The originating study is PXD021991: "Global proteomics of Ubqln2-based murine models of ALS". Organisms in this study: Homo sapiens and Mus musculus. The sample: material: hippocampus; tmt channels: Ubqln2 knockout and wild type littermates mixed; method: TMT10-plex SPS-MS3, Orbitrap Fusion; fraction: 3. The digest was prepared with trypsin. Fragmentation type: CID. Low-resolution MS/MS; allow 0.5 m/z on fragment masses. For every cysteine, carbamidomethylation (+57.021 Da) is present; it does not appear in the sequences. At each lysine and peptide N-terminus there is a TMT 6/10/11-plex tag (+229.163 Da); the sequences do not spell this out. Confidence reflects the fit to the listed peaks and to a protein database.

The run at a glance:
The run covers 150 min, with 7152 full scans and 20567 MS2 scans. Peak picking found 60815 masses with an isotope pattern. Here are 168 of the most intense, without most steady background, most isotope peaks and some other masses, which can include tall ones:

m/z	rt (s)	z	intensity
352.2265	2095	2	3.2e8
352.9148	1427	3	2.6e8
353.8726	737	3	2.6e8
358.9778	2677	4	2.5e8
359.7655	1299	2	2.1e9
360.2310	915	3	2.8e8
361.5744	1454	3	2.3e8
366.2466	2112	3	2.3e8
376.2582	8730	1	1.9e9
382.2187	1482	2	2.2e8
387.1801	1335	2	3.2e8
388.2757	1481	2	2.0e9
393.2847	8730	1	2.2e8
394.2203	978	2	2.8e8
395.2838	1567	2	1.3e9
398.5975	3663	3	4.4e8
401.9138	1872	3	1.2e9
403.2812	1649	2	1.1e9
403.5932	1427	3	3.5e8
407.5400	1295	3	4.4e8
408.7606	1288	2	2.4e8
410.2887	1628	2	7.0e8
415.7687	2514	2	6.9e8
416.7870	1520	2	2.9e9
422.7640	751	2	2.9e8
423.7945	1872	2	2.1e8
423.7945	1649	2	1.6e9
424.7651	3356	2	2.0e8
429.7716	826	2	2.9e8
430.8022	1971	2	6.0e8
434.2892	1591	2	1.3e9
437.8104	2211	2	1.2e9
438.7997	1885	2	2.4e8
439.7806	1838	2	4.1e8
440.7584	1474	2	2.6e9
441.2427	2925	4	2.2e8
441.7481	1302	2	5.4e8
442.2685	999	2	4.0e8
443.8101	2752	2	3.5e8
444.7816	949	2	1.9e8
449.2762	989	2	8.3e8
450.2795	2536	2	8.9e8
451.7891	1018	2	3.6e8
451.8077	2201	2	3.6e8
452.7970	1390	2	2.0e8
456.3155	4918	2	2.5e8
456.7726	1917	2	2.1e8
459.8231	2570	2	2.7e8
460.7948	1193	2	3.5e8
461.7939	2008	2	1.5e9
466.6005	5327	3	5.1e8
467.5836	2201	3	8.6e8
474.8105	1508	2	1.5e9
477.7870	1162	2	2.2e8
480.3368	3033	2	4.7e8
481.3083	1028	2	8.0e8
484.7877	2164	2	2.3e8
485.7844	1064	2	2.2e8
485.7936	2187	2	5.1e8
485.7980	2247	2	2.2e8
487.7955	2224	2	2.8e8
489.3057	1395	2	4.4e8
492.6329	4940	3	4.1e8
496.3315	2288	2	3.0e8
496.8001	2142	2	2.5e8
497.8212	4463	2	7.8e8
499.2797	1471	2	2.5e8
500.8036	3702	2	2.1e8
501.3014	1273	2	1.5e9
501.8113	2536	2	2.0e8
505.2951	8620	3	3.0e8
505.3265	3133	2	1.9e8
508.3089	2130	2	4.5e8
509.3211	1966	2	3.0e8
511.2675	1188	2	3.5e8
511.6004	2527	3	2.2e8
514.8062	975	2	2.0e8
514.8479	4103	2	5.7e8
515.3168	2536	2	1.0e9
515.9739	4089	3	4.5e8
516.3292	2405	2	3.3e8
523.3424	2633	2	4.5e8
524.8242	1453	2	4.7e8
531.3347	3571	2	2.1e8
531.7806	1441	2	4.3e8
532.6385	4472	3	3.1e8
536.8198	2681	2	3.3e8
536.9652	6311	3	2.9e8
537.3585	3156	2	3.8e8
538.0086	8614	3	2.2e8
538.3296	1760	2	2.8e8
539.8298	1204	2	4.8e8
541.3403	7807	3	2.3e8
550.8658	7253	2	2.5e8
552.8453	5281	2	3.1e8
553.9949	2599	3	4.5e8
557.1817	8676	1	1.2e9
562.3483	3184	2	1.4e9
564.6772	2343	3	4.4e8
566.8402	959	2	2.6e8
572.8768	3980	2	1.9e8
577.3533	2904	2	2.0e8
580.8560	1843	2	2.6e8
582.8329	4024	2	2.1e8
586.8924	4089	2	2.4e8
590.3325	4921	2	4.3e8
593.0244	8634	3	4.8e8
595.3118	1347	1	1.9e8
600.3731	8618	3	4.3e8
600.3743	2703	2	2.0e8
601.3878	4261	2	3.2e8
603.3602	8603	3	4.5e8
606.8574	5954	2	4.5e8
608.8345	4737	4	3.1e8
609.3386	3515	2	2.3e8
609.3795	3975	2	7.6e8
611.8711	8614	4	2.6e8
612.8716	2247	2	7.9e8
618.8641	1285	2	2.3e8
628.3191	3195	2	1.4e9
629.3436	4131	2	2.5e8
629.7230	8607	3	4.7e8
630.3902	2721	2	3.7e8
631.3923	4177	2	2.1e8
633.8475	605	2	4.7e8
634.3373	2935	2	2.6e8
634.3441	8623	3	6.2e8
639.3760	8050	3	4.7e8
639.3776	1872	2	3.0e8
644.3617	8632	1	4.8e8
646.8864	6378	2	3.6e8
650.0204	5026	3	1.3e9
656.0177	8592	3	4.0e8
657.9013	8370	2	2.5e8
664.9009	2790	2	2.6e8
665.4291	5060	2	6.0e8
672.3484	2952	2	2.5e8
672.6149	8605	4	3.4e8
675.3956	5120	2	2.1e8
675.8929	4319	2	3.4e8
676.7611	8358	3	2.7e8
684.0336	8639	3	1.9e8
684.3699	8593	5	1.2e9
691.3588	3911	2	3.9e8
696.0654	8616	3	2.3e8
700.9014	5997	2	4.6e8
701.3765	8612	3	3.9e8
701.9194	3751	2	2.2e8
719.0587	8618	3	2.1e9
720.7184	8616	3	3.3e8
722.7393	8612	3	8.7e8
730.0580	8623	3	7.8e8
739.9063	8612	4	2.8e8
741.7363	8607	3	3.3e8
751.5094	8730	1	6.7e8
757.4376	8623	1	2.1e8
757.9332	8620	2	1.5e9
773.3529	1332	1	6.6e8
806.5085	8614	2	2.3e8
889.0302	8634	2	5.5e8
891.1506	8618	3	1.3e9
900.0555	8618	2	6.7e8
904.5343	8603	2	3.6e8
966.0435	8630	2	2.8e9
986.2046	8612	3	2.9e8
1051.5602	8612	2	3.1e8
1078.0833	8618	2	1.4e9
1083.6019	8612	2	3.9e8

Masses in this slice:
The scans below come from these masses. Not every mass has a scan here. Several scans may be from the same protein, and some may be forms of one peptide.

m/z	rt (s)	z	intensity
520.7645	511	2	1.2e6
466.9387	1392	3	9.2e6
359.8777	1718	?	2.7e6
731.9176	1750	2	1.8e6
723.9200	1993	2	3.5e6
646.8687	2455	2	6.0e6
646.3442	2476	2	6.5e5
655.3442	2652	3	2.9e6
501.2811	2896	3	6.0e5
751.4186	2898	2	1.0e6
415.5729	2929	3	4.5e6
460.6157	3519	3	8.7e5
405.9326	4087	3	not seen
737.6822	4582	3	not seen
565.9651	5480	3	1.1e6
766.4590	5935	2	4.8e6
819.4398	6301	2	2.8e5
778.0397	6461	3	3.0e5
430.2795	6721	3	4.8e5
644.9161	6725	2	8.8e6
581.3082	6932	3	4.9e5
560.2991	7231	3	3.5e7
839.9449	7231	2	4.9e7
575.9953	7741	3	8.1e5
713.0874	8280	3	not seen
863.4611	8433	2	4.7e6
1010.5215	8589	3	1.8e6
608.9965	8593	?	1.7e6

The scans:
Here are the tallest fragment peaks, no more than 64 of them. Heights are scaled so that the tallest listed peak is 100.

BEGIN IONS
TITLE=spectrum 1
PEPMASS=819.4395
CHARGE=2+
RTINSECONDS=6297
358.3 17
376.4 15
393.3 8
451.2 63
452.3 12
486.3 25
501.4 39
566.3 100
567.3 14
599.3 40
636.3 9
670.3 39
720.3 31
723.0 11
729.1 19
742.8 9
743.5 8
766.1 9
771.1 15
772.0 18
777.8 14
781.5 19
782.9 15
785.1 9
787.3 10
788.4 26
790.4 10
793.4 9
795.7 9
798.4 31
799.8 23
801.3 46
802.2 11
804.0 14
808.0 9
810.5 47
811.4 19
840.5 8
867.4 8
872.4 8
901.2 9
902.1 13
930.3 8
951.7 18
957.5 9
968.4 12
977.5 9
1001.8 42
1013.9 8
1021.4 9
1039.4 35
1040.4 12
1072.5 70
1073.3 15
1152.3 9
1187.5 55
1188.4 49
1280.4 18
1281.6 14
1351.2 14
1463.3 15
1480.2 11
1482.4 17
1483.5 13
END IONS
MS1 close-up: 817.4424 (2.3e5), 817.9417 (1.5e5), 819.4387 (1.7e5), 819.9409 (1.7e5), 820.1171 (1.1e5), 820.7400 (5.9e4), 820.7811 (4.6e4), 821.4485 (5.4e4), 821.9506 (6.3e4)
Marked peaks:
mz,ion
566.3,y4
1072.5,b8
451.2,y3
1187.5,b9
1188.4,b9 M+1
810.5,parent-H2O²⁺
599.3,b3
670.3,b4
1039.4,y9
486.3,b2
1280.4,y11
358.3,b1
771.1,b5
567.3,y4 M+1
1040.4,y9 M+1
452.3,y3 M+1
968.4,y8
1152.3,y10
957.5,b7
1021.4,y9-H2O
840.5,b6-H2O
867.4,y7
ID: QQLATSVDDYLR (99%)
Protein: Coiled-coil domain-containing protein 141 (Ccdc141, E9Q8Q6)

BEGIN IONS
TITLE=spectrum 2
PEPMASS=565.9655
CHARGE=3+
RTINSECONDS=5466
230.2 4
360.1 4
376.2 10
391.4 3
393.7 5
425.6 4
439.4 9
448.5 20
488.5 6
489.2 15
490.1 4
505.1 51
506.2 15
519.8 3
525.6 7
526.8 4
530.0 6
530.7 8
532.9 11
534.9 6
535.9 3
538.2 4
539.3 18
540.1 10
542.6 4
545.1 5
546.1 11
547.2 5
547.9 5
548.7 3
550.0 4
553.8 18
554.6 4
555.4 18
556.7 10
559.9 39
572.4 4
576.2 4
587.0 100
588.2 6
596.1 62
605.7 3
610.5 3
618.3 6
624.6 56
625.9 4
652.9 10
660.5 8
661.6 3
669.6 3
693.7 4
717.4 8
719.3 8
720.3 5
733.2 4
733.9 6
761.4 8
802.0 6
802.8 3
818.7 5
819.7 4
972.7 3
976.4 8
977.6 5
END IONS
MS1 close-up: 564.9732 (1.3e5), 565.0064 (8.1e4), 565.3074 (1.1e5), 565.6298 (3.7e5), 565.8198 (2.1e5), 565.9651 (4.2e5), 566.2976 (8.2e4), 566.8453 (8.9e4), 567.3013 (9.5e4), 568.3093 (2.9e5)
Marked peaks:
mz,ion
587.0,b8-H2O²⁺
596.1,b8²⁺
624.6,b9²⁺
505.1,y5
559.9,parent-H2O³⁺
539.3,y10²⁺ or b7²⁺
489.2,b6²⁺
506.2,y5 M+1
652.9,b10²⁺
439.4,b5²⁺
719.3,y7
976.4,b6
977.6,b6 M+1
720.3,y7 M+1
360.1,y7²⁺
ID: QLM[Oxidation]CVVTLGGESR via the M+1 peak (99%)
Protein: Intercellular adhesion molecule 5 (Icam5, Q60625)

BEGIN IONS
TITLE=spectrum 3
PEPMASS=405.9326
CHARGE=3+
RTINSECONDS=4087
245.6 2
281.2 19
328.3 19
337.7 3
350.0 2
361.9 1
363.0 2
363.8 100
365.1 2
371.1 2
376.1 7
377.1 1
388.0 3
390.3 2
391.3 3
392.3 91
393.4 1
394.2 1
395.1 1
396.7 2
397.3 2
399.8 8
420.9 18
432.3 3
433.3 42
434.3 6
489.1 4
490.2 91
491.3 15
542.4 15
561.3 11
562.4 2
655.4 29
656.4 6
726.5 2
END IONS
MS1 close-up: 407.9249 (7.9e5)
Marked peaks:
mz,ion
363.8,b5²⁺
490.2,y3
392.3,b6²⁺
433.3,y2
655.4,b4
328.3,b4²⁺
281.2,y4²⁺
420.9,b7²⁺
542.4,b3
491.3,y3 M+1
561.3,y4
376.1,y1
434.3,y2 M+1
656.4,b4 M+1
337.7,y5²⁺
562.4,y4 M+1
245.6,y3²⁺
726.5,b5
377.1,y1 M+1
ID: QALLAGGK (99%)
Protein: G0/G1 switch protein 2 (G0s2, Q61585)

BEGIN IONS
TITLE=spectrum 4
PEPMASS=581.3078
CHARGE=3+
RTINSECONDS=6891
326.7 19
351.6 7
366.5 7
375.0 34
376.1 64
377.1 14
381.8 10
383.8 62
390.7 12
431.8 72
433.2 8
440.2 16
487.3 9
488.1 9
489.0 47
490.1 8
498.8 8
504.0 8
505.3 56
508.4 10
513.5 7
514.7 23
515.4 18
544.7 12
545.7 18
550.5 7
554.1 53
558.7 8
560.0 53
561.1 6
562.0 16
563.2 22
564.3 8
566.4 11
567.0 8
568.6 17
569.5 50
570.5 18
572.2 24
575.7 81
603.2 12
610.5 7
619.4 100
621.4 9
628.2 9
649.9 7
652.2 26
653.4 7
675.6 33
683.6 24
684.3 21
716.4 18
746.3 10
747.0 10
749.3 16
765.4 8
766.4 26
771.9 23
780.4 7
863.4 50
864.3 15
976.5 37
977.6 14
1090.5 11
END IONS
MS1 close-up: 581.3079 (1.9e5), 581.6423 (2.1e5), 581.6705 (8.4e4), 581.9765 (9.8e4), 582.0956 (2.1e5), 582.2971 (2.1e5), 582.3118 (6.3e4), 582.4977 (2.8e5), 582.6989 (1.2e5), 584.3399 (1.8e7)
Marked peaks:
mz,ion
619.4,b8²⁺
376.1,y1
383.8,y4²⁺
505.3,y2
863.4,b5
489.0,b6²⁺
976.5,b6
766.4,y4
652.2,y3
684.3,b9²⁺
326.7,y3²⁺
716.4,b4
545.7,b7²⁺
440.2,y5²⁺ or b2-H2O
749.3,y4-NH3
864.3,b5 M+1
977.6,b6 M+1
377.1,y1 M+1
1090.5,b7
487.3,y2-H2O
653.4,y3 M+1
ID: LDEEFLNM[Oxidation]EK (99%)
Protein: Endophilin-A3 (Sh3gl3, Q62421)

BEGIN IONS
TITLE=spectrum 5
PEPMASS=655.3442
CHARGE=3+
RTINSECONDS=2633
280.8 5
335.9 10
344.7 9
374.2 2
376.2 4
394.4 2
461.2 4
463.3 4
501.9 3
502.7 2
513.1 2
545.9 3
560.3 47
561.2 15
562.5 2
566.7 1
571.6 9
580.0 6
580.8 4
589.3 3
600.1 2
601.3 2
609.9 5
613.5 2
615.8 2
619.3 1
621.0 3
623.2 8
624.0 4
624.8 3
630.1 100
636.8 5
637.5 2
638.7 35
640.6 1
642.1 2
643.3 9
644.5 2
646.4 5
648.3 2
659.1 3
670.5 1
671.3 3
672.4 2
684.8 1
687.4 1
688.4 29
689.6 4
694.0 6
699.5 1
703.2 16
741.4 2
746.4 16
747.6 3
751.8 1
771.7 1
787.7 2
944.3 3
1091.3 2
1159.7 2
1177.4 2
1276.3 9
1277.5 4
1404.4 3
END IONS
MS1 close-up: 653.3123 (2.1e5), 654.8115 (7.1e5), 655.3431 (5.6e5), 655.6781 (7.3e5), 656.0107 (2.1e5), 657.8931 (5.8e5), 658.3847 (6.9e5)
Marked peaks:
mz,ion
630.1,b11-H2O²⁺
560.3,y3
638.7,b11²⁺
688.4,y4
746.4,b6
703.2,b12²⁺
335.9,y4-H2O²⁺
344.7,y4²⁺
694.0,b12-H2O²⁺
280.8,y3²⁺
609.9,y9²⁺
463.3,y2
461.2,b3
689.6,y4 M+1
376.2,y1
545.9,b9²⁺
589.3,b10²⁺
671.3,y4-NH3
374.2,b2
ID: GSSPTSPCSSVQPSK (99%)
Protein: Double-stranded RNA-binding protein Staufen homolog 2 (Stau2, Q8CJ67)

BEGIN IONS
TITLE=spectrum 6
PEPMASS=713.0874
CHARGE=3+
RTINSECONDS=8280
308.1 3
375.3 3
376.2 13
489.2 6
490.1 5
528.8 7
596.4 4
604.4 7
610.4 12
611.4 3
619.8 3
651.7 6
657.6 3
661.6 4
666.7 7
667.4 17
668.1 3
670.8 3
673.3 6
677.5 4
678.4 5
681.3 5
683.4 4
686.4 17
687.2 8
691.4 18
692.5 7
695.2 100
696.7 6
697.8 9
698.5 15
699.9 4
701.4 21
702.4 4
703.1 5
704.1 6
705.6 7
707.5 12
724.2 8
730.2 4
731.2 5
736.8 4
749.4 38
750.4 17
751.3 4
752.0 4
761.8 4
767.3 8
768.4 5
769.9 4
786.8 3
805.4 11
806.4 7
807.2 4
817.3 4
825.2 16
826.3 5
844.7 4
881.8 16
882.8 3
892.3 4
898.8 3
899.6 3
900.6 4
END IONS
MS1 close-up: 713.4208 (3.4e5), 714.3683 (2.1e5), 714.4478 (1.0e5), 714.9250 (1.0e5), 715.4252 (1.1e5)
Marked peaks:
mz,ion
695.2,y10²⁺
749.4,b5
691.4,y4
750.4,b5 M+1
686.4,y10-NH3²⁺ or y10-H2O²⁺
881.8,b14²⁺
825.2,b13²⁺
376.2,y1
610.4,b9²⁺
805.4,y5
604.4,y3
528.8,b8²⁺
692.5,y4 M+1
806.4,y5 M+1
678.4,b4
ID: LPHTAPPIYLNSDLK (99%)
Protein: Low-density lipoprotein receptor-related protein 1B (Lrp1b, Q9JI18)

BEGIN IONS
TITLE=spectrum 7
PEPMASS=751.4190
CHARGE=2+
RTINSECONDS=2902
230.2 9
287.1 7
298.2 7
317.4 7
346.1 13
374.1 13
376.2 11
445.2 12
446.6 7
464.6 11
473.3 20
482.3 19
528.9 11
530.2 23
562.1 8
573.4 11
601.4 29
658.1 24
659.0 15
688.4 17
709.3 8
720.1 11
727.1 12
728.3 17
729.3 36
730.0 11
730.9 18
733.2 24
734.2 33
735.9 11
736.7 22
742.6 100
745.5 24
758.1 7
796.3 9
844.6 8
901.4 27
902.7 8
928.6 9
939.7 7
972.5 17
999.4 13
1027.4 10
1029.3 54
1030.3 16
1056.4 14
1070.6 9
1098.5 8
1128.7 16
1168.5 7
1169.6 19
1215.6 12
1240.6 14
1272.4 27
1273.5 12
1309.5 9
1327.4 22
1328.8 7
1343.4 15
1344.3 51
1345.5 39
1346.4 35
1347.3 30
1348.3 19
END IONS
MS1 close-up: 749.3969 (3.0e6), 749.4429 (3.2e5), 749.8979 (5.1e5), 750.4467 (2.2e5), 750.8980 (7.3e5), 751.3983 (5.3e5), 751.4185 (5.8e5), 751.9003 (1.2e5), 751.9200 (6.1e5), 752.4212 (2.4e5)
Marked peaks:
mz,ion
742.6,parent-H2O²⁺
1029.3,y13
729.3,a7
601.4,b5
901.4,y11
745.5,y9
658.1,b6
530.2,b4
473.3,b3
1169.6,b13
688.4,y8
728.3,y9-NH3
972.5,y12
1030.3,y13 M+1
1128.7,y14
1240.6,b14
1056.4,b12
374.1,b2
346.1,a2
999.4,b11
445.2,a3
1215.6,y15
573.4,a5
928.6,b10
796.3,b8-H2O
844.6,y10
287.1,b1
ID: GSVGAGVGGGAGLASR (99%)
Protein: Trafficking protein particle complex subunit 14 (Trappc14, Q3UTZ3)

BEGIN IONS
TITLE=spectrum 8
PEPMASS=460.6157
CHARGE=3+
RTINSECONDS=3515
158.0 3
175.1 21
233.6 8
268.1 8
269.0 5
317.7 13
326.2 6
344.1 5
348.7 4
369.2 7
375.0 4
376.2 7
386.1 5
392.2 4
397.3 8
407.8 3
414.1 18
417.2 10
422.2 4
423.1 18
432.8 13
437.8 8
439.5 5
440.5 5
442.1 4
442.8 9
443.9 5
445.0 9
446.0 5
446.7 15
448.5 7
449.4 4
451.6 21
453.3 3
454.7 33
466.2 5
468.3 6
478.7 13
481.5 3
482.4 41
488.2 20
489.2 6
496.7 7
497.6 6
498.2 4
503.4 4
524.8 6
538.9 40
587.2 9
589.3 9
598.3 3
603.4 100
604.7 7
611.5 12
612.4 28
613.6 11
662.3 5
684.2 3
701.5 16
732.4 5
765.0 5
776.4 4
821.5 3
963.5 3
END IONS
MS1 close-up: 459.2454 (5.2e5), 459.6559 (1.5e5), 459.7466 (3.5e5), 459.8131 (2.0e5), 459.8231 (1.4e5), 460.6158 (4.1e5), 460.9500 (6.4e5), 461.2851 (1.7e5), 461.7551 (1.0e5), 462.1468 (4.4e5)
Marked peaks:
mz,ion
603.4,b9²⁺
482.4,b7²⁺
538.9,b8²⁺
454.7,parent-H2O³⁺
175.1,y1
488.2,y4
701.5,y6
446.7,b6²⁺
417.2,y3
587.2,y5
437.8,b6-H2O²⁺
397.3,b5²⁺
489.2,y4 M+1
386.1,b1
963.5,b7
158.0,y1-NH3
ID: RPPVNVAIER (99%)
Protein: Ribonuclease P protein subunit p30 (Rpp30, O88796)

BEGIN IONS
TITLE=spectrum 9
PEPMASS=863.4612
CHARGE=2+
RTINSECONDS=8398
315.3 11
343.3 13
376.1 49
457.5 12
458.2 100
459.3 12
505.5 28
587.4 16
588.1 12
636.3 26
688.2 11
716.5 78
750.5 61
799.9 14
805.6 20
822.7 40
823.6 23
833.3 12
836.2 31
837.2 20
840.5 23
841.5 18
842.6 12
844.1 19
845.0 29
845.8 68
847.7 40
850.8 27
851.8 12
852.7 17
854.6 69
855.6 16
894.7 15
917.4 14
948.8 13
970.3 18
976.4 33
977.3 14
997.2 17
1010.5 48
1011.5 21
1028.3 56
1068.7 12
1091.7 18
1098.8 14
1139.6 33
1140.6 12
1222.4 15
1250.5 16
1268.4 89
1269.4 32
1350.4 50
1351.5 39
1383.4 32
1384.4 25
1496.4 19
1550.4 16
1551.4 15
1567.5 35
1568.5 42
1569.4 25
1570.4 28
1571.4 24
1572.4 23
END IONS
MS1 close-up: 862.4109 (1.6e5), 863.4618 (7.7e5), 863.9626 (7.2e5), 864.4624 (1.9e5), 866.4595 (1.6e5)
Against scan 4, this peptide measures about 15.99 Da lighter. Recurring here: that scan's b4, b6 and y1. Moved by the same mass: that scan's y3 to 636.3, y4 to 750.5.
Marked peaks:
mz,ion
458.2,b2
1268.4,y8
716.5,b4
854.6,parent-H2O²⁺
750.5,y4
1350.4,b9
376.1,y1
1010.5,y6
1351.5,b9 M+1
1139.6,y7
976.4,b6
1269.4,y8 M+1
1383.4,y9
636.3,y3
1384.4,y9 M+1
1011.5,y6 M+1
587.4,b3
1250.5,y8-H2O
977.3,b6 M+1
343.3,b1
1140.6,y7 M+1
459.3,b2 M+1
688.2,a4
315.3,a1
ID: LDEEFLNMEK (99%)
Protein: Endophilin-A3 (Sh3gl3, Q62421)

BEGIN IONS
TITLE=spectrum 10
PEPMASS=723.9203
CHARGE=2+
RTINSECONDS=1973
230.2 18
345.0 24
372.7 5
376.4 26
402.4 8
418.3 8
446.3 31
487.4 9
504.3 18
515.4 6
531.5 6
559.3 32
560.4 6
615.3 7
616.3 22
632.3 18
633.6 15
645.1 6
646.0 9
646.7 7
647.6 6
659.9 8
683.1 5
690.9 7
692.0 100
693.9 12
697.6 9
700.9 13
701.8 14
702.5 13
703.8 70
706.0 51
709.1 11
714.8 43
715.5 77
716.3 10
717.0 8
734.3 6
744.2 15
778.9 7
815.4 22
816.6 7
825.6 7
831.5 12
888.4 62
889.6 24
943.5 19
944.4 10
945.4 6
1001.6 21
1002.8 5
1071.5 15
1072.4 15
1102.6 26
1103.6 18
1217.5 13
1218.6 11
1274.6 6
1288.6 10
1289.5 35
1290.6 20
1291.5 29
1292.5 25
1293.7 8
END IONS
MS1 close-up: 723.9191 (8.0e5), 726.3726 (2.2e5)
Marked peaks:
mz,ion
888.4,y6
714.8,parent-H2O²⁺
559.3,b3
446.3,b2
1102.6,y8
376.4,y1
889.6,y6 M+1
345.0,b1
815.4,b6
616.3,b4
1001.6,y7
943.5,b7
1103.6,y8 M+1
632.3,y3
504.3,y2
1071.5,b8
831.5,y5
944.4,b7 M+1
418.3,a2
615.3,y3-NH3
560.4,b3 M+1
ID: DTLGQAQQK (99%)
Protein: Calcium-binding and coiled-coil domain-containing protein 1 (Calcoco1, Q8CGU1)

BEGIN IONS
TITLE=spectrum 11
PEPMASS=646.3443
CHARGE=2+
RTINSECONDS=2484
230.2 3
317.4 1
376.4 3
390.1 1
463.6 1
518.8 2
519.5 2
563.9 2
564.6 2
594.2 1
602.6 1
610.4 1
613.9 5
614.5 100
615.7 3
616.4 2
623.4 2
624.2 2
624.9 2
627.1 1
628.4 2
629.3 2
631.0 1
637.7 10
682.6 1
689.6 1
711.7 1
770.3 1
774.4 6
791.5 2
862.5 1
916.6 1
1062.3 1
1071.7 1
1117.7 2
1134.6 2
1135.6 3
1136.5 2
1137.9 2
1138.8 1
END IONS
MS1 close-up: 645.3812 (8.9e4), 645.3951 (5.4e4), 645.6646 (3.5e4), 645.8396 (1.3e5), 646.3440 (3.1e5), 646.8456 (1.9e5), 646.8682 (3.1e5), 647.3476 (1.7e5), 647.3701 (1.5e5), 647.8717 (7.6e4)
Marked peaks:
mz,ion
637.7,parent-H2O²⁺
376.4,y1
564.6,y3
ID: SYTM[Oxidation]MGK (75%); or SYTMM[Oxidation]GK (15%)
Too few site-determining ions to place the modification firmly.
Protein: Kinesin-like protein KIF1A (Kif1a, P33173) (or a close relative)

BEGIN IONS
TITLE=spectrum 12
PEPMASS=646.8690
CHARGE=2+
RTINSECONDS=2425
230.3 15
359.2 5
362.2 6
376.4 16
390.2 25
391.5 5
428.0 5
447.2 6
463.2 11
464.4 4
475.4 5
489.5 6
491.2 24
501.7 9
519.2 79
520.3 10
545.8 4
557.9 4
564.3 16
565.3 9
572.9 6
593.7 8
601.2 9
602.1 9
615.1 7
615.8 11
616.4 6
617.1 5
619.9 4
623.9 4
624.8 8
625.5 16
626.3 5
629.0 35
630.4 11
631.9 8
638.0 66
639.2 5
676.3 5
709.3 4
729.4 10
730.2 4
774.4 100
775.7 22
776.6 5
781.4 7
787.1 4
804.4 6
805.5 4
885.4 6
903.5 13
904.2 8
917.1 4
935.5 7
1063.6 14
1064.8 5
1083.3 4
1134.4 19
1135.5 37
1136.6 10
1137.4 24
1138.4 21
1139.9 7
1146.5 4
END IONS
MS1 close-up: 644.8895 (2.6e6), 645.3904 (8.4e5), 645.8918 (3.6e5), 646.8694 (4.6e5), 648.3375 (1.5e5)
Marked peaks:
mz,ion
774.4,y5
519.2,b2
638.0,parent-H2O²⁺
390.2,b1
491.2,a2
376.4,y1
564.3,y3
903.5,y6
463.2,y2
520.3,b2 M+1
729.4,b4
362.2,a1
885.4,y6-H2O
359.2,y1-NH3
730.2,b4 M+1
464.4,y2 M+1
ID: CEPITSK (80%)
Protein: Exportin-7 (Xpo7, Q9EPK7), if the peptide is right

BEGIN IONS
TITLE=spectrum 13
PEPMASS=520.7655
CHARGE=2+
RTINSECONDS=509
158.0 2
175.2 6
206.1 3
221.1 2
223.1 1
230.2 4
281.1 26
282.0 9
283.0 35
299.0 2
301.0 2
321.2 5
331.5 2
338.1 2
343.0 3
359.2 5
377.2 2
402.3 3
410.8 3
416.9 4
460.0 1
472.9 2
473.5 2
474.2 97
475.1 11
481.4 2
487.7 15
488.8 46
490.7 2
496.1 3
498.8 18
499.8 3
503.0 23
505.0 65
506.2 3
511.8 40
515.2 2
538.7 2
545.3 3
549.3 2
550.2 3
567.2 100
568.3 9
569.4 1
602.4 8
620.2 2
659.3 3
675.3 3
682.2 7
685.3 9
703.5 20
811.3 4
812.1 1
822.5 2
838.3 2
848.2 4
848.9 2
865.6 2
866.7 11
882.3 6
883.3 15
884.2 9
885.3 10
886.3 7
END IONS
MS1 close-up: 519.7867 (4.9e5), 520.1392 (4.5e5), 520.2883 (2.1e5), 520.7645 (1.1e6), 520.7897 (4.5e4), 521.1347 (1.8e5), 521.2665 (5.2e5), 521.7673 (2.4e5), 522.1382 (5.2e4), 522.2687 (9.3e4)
Marked peaks:
mz,ion
567.2,y5
474.2,b2
511.8,parent-H2O²⁺
703.5,b5
866.7,b6
475.1,b2 M+1
568.3,y5 M+1
685.3,b5-H2O
602.4,b4
175.2,y1
321.2,y2-NH3
359.2,b1
545.3,b3
331.5,a1
338.1,y2
ID: EDAGTYR (99%)
Protein: Intercellular adhesion molecule 5 (Icam5, Q60625)

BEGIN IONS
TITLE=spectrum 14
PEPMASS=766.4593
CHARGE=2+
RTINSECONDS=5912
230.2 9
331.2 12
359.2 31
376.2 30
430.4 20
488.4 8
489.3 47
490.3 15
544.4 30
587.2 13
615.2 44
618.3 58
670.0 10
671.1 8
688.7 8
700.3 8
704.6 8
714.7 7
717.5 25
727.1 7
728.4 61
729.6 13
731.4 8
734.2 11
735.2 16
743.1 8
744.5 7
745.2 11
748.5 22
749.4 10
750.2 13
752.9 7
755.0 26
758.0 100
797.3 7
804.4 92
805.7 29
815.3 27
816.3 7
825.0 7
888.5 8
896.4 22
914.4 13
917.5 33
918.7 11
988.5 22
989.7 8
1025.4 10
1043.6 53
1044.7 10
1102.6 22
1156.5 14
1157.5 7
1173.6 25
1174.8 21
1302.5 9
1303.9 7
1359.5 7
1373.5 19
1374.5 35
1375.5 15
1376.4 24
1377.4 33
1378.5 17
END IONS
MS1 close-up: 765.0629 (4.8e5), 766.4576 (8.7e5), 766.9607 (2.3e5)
Marked peaks:
mz,ion
804.4,y5
728.4,b5
618.3,y3
1043.6,b8
489.3,y2
615.2,b4
917.5,y6
359.2,b1
544.4,b3
376.2,y1
815.3,b6
717.5,y4
1173.6,y9
896.4,b7-H2O
1102.6,y8
988.5,y7
1174.8,y9 M+1
490.3,y2 M+1
1156.5,b9
914.4,b7
331.2,a1
918.7,y6 M+1
1044.7,b8 M+1
989.7,y7 M+1
1157.5,b9 M+1
797.3,b6-H2O
816.3,b6 M+1
ID: EANAISVELK (99%)
Protein: Kinesin-like protein KIF1A (Kif1a, P33173) (or a close relative)

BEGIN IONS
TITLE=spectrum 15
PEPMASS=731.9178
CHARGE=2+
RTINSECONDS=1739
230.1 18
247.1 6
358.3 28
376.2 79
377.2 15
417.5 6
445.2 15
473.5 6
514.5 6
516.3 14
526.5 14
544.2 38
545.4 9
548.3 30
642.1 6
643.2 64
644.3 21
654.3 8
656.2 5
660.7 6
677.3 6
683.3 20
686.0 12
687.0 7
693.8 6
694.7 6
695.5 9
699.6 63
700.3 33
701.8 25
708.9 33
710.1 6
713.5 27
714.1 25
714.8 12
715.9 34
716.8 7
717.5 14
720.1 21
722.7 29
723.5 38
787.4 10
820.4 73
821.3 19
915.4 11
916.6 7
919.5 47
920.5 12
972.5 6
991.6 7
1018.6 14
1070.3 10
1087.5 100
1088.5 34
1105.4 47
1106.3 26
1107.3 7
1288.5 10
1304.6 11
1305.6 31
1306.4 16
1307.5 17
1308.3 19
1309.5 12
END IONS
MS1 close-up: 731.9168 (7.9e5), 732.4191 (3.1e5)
Marked peaks:
mz,ion
1087.5,b9
376.2,y1
820.4,y6
643.2,b4
919.5,y7
1105.4,y9
544.2,b3
1088.5,b9 M+1
548.3,y3
722.7,parent-H2O²⁺
358.3,b1 or y1-H2O
713.5,b5-NH3
1106.3,y9 M+1
644.3,b4 M+1
821.3,y6 M+1
445.2,b2
377.2,y1 M+1
1018.6,y8
516.3,a3
920.5,y7 M+1
915.4,b7
787.4,b6
545.4,b3 M+1
916.6,b7 M+1
972.5,b8
ID: QSVVSGQGDK (98%)
Protein: Frmpd3 (Frmpd3, A0A3G0YW97)

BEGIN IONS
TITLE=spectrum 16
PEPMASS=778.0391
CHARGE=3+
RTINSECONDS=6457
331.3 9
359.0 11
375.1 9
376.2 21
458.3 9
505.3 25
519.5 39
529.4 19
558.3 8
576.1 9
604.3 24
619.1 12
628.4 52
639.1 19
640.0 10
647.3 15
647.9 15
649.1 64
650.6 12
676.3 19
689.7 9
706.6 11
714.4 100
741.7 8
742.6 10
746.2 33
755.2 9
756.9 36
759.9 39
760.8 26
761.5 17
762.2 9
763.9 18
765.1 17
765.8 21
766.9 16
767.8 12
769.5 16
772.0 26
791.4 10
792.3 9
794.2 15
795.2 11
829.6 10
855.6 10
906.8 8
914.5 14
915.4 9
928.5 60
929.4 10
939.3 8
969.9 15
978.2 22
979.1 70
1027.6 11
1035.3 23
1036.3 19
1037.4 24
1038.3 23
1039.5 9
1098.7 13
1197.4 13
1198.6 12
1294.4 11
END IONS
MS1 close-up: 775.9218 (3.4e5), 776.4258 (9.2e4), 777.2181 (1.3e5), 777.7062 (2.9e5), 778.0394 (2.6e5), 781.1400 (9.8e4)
Marked peaks:
mz,ion
649.1,b10²⁺
519.5,b8²⁺
505.3,y2
1037.4,b8
1035.3,y7
376.2,y1
676.3,y4
1036.3,y7 M+1
769.5,y12²⁺
794.2,b5
647.9,y9²⁺
647.3,b4
1197.4,b9
1198.6,b9 M+1
706.6,b11²⁺
791.4,y5
ID: LCSGFSGVCVDEDGNEK via the M+1 peak (99%)
Protein: von Willebrand factor (Vwf, Q8CIZ8)

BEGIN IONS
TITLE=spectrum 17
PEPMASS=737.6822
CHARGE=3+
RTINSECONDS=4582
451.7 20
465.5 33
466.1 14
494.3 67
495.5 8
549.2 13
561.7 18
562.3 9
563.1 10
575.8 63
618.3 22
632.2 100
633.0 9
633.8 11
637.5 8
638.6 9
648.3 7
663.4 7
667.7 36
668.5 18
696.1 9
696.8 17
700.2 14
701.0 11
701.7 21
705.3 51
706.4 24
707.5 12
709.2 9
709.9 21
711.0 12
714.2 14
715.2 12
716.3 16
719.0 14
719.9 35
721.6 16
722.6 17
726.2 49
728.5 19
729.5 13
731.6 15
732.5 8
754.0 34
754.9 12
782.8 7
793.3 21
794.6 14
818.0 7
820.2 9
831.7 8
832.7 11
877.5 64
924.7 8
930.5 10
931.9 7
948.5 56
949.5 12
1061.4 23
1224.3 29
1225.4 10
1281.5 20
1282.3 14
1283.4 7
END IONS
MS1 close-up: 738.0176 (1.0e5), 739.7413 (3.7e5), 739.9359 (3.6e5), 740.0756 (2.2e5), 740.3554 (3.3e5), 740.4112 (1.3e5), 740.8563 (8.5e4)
Marked peaks:
mz,ion
632.2,b9²⁺
494.3,b7²⁺
877.5,y8
575.8,b8²⁺
948.5,y9
705.3,y6
667.7,b10²⁺
754.0,b12²⁺
706.4,y6 M+1
1061.4,y10
709.9,y13²⁺
793.3,b5
1281.5,y12
696.8,b11²⁺
1282.3,y12 M+1
549.2,y4
949.5,y9 M+1
930.5,b6
562.3,b3
820.2,y7
831.7,b14²⁺
931.9,y17-H2O²⁺
648.3,y5
782.8,b13²⁺
ID: TCACAHGYLAGDGVTCLR (99%)
Protein: Low-density lipoprotein receptor-related protein 1B (Lrp1b, Q9JI18)

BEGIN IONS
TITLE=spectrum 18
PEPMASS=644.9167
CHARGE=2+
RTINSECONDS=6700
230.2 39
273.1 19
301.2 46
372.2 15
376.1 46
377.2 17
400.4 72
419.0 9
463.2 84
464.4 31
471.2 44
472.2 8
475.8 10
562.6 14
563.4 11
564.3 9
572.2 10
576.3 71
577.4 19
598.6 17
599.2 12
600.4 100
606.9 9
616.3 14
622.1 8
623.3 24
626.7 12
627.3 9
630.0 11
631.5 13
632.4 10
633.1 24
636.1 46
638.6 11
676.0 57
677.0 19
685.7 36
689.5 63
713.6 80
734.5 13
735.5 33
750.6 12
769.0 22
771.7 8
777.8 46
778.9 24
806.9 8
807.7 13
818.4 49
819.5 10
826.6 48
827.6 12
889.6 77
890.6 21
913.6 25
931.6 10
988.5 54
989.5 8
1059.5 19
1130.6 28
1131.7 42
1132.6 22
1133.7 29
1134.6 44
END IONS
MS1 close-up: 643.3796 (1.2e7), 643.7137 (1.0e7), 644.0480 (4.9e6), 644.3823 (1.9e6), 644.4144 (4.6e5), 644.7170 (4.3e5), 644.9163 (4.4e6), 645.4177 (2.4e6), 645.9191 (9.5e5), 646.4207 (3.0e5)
Marked peaks:
mz,ion
600.4,b4
463.2,y2
889.6,y6
400.4,b2
576.3,y3
689.5,y4
988.5,y7
818.4,y5
826.6,b6
301.2,b1
376.1,y1
636.1,parent-H2O²⁺
471.2,b3
464.4,y2 M+1
913.6,b7
890.6,y6 M+1
273.1,a1
577.4,y3 M+1
377.2,y1 M+1
372.2,a2
827.6,b6 M+1
819.5,y5 M+1
989.5,y7 M+1
472.2,b3 M+1
ID: AVAEILSK (99%)
Protein: Endophilin-A3 (Sh3gl3, Q62421)

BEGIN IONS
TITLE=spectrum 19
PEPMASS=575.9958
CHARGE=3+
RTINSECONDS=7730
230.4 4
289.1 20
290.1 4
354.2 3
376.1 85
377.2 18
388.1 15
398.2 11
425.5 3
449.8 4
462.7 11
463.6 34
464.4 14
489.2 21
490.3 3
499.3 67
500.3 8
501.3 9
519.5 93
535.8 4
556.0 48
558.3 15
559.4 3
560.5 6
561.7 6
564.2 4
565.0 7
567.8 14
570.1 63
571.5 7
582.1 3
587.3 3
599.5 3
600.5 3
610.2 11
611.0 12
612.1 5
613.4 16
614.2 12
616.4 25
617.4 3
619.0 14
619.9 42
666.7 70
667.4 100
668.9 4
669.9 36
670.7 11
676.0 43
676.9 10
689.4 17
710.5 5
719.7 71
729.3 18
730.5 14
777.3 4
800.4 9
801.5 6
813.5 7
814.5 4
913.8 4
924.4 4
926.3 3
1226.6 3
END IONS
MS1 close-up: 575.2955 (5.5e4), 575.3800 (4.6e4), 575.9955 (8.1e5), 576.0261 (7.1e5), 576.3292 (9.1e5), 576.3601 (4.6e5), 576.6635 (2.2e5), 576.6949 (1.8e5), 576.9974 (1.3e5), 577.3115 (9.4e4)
Marked peaks:
mz,ion
719.7,b12²⁺
499.3,b8²⁺
570.1,parent-H2O³⁺
556.0,b9²⁺
669.9,b11²⁺
463.6,b7²⁺
616.4,y5
289.1,y2
729.3,y6
613.4,b10²⁺
388.1,y3
558.3,b3
501.3,y4
800.4,y7
813.5,b6
710.5,b12-H2O²⁺
814.5,b6 M+1
617.4,y5 M+1
559.4,b3 M+1
ID: AEQPSALALDLVNR (90%)
Protein: Low-density lipoprotein receptor-related protein 1B (Lrp1b, Q9JI18)

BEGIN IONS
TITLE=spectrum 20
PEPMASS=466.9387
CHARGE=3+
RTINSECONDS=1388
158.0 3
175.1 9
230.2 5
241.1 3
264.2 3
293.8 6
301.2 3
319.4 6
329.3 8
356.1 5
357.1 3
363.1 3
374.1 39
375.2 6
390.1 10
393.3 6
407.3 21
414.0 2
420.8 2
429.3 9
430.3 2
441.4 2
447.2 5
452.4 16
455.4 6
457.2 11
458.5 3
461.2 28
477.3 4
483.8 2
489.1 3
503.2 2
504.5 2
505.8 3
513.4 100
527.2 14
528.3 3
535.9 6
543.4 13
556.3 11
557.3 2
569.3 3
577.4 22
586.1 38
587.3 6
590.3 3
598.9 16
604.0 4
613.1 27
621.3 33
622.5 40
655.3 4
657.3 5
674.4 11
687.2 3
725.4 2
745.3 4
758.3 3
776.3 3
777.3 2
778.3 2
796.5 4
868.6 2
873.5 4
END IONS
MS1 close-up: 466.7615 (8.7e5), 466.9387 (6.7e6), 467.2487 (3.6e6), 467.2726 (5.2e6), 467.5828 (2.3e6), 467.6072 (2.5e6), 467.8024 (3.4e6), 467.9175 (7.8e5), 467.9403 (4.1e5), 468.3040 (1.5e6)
Marked peaks:
mz,ion
513.4,b7²⁺
374.1,y3
586.1,y5
461.2,parent-H2O³⁺
613.1,b9²⁺
577.4,b8²⁺
407.3,b5²⁺
527.2,y9-NH3²⁺ or y9-H2O²⁺
556.3,b3
457.2,b2
175.1,y1
429.3,a2
535.9,y9²⁺
375.2,y3 M+1
356.1,y3-H2O
657.3,b4
489.1,y4
301.2,a1
158.0,y1-NH3
557.3,b3 M+1
ID: VQVTRPDQAR (99%)
Protein: Cannabinoid receptor 1 (Cnr1, P47746)

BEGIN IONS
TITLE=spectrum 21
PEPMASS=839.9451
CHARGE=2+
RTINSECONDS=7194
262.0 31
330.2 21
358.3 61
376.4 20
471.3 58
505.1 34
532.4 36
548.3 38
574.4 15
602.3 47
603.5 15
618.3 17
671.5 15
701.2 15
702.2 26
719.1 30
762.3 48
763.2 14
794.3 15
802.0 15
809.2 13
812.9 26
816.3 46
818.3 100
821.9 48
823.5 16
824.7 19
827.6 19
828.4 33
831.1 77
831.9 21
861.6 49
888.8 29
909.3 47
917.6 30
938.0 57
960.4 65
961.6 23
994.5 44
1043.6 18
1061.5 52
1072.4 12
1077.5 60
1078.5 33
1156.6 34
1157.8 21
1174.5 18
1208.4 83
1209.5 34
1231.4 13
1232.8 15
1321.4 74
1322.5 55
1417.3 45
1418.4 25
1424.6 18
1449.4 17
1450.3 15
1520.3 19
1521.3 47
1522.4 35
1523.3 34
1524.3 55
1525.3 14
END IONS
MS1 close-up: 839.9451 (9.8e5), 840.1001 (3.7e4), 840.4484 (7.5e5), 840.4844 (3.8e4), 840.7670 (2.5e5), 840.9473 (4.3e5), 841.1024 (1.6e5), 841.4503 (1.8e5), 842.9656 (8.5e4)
Marked peaks:
mz,ion
818.3,y8
1208.4,y11
831.1,parent-H2O²⁺
1321.4,y12
960.4,b6
358.3,b1
1077.5,y10
471.3,b2
1322.5,y12 M+1
1061.5,b7
861.6,b5
762.3,b4
602.3,b3
505.1,y5
1156.6,b8-H2O
1209.5,y11 M+1
1078.5,y10 M+1
262.0,y2
917.6,y9
719.1,y7
702.2,y7-NH3
330.2,a1
1174.5,b8
1043.6,b7-H2O
618.3,y6
701.2,y7-H2O
574.4,a3
763.2,b4 M+1
1231.4,b9
ID: QLMCVVTLGGESR (99%)
Protein: Intercellular adhesion molecule 5 (Icam5, Q60625)

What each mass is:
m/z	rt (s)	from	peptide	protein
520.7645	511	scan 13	EDAGTYR	Icam5
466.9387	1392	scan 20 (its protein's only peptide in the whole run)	VQVTRPDQAR	Cnr1 (rests on one peptide)
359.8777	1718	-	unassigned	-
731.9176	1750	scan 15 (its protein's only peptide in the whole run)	QSVVSGQGDK	Frmpd3 (rests on one peptide)
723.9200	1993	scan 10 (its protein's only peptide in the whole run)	DTLGQAQQK	Calcoco1 (rests on one peptide)
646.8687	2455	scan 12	CEPITSK (uncertain)	Xpo7, if the peptide is right
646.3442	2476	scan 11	SYTM[Oxidation]MGK (site uncertain)	Kif1a (or a close relative)
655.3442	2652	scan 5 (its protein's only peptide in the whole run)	GSSPTSPCSSVQPSK	Stau2 (rests on one peptide)
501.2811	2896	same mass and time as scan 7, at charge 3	GSVGAGVGGGAGLASR	Trappc14
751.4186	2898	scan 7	GSVGAGVGGGAGLASR	Trappc14
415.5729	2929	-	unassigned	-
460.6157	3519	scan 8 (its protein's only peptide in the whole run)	RPPVNVAIER	Rpp30 (rests on one peptide)
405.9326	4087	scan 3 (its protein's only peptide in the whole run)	QALLAGGK	G0s2 (rests on one peptide)
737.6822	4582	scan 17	TCACAHGYLAGDGVTCLR	Lrp1b
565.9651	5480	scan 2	QLM[Oxidation]CVVTLGGESR via the M+1 peak	Icam5
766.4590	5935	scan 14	EANAISVELK	Kif1a (or a close relative)
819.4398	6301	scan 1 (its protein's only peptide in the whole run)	QQLATSVDDYLR	Ccdc141 (rests on one peptide)
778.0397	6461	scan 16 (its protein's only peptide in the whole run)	LCSGFSGVCVDEDGNEK via the M+1 peak	Vwf (rests on one peptide)
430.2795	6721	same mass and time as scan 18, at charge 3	AVAEILSK	Sh3gl3
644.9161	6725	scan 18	AVAEILSK	Sh3gl3
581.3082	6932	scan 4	LDEEFLNM[Oxidation]EK	Sh3gl3
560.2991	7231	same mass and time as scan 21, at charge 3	QLMCVVTLGGESR	Icam5
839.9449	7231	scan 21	QLMCVVTLGGESR	Icam5
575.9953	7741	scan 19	AEQPSALALDLVNR	Lrp1b
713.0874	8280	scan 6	LPHTAPPIYLNSDLK	Lrp1b
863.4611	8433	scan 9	LDEEFLNMEK	Sh3gl3
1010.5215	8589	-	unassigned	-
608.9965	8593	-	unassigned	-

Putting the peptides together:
- Scans 2, 13 and 21: 2 peptides of Intercellular adhesion molecule 5 (Icam5, Q60625). These scans cover residues 299-311 and 717-723 of its 917 residues.
- Scans 4, 9 and 18: 2 peptides of Endophilin-A3 (Sh3gl3, Q62421). These scans cover residues 29-38 and 46-53 of its 347 residues.
- Scans 6, 17 and 19: 3 peptides of Low-density lipoprotein receptor-related protein 1B (Lrp1b, Q9JI18). These scans cover residues 369-382, 2167-2184 and 4533-4547 of its 4599 residues.
- Scans 11 and 14: 2 peptides of Kinesin-like protein KIF1A (Kif1a, P33173). These scans cover residues 104-110 and 735-744 of its 1695 residues. Each could also come from a close relative.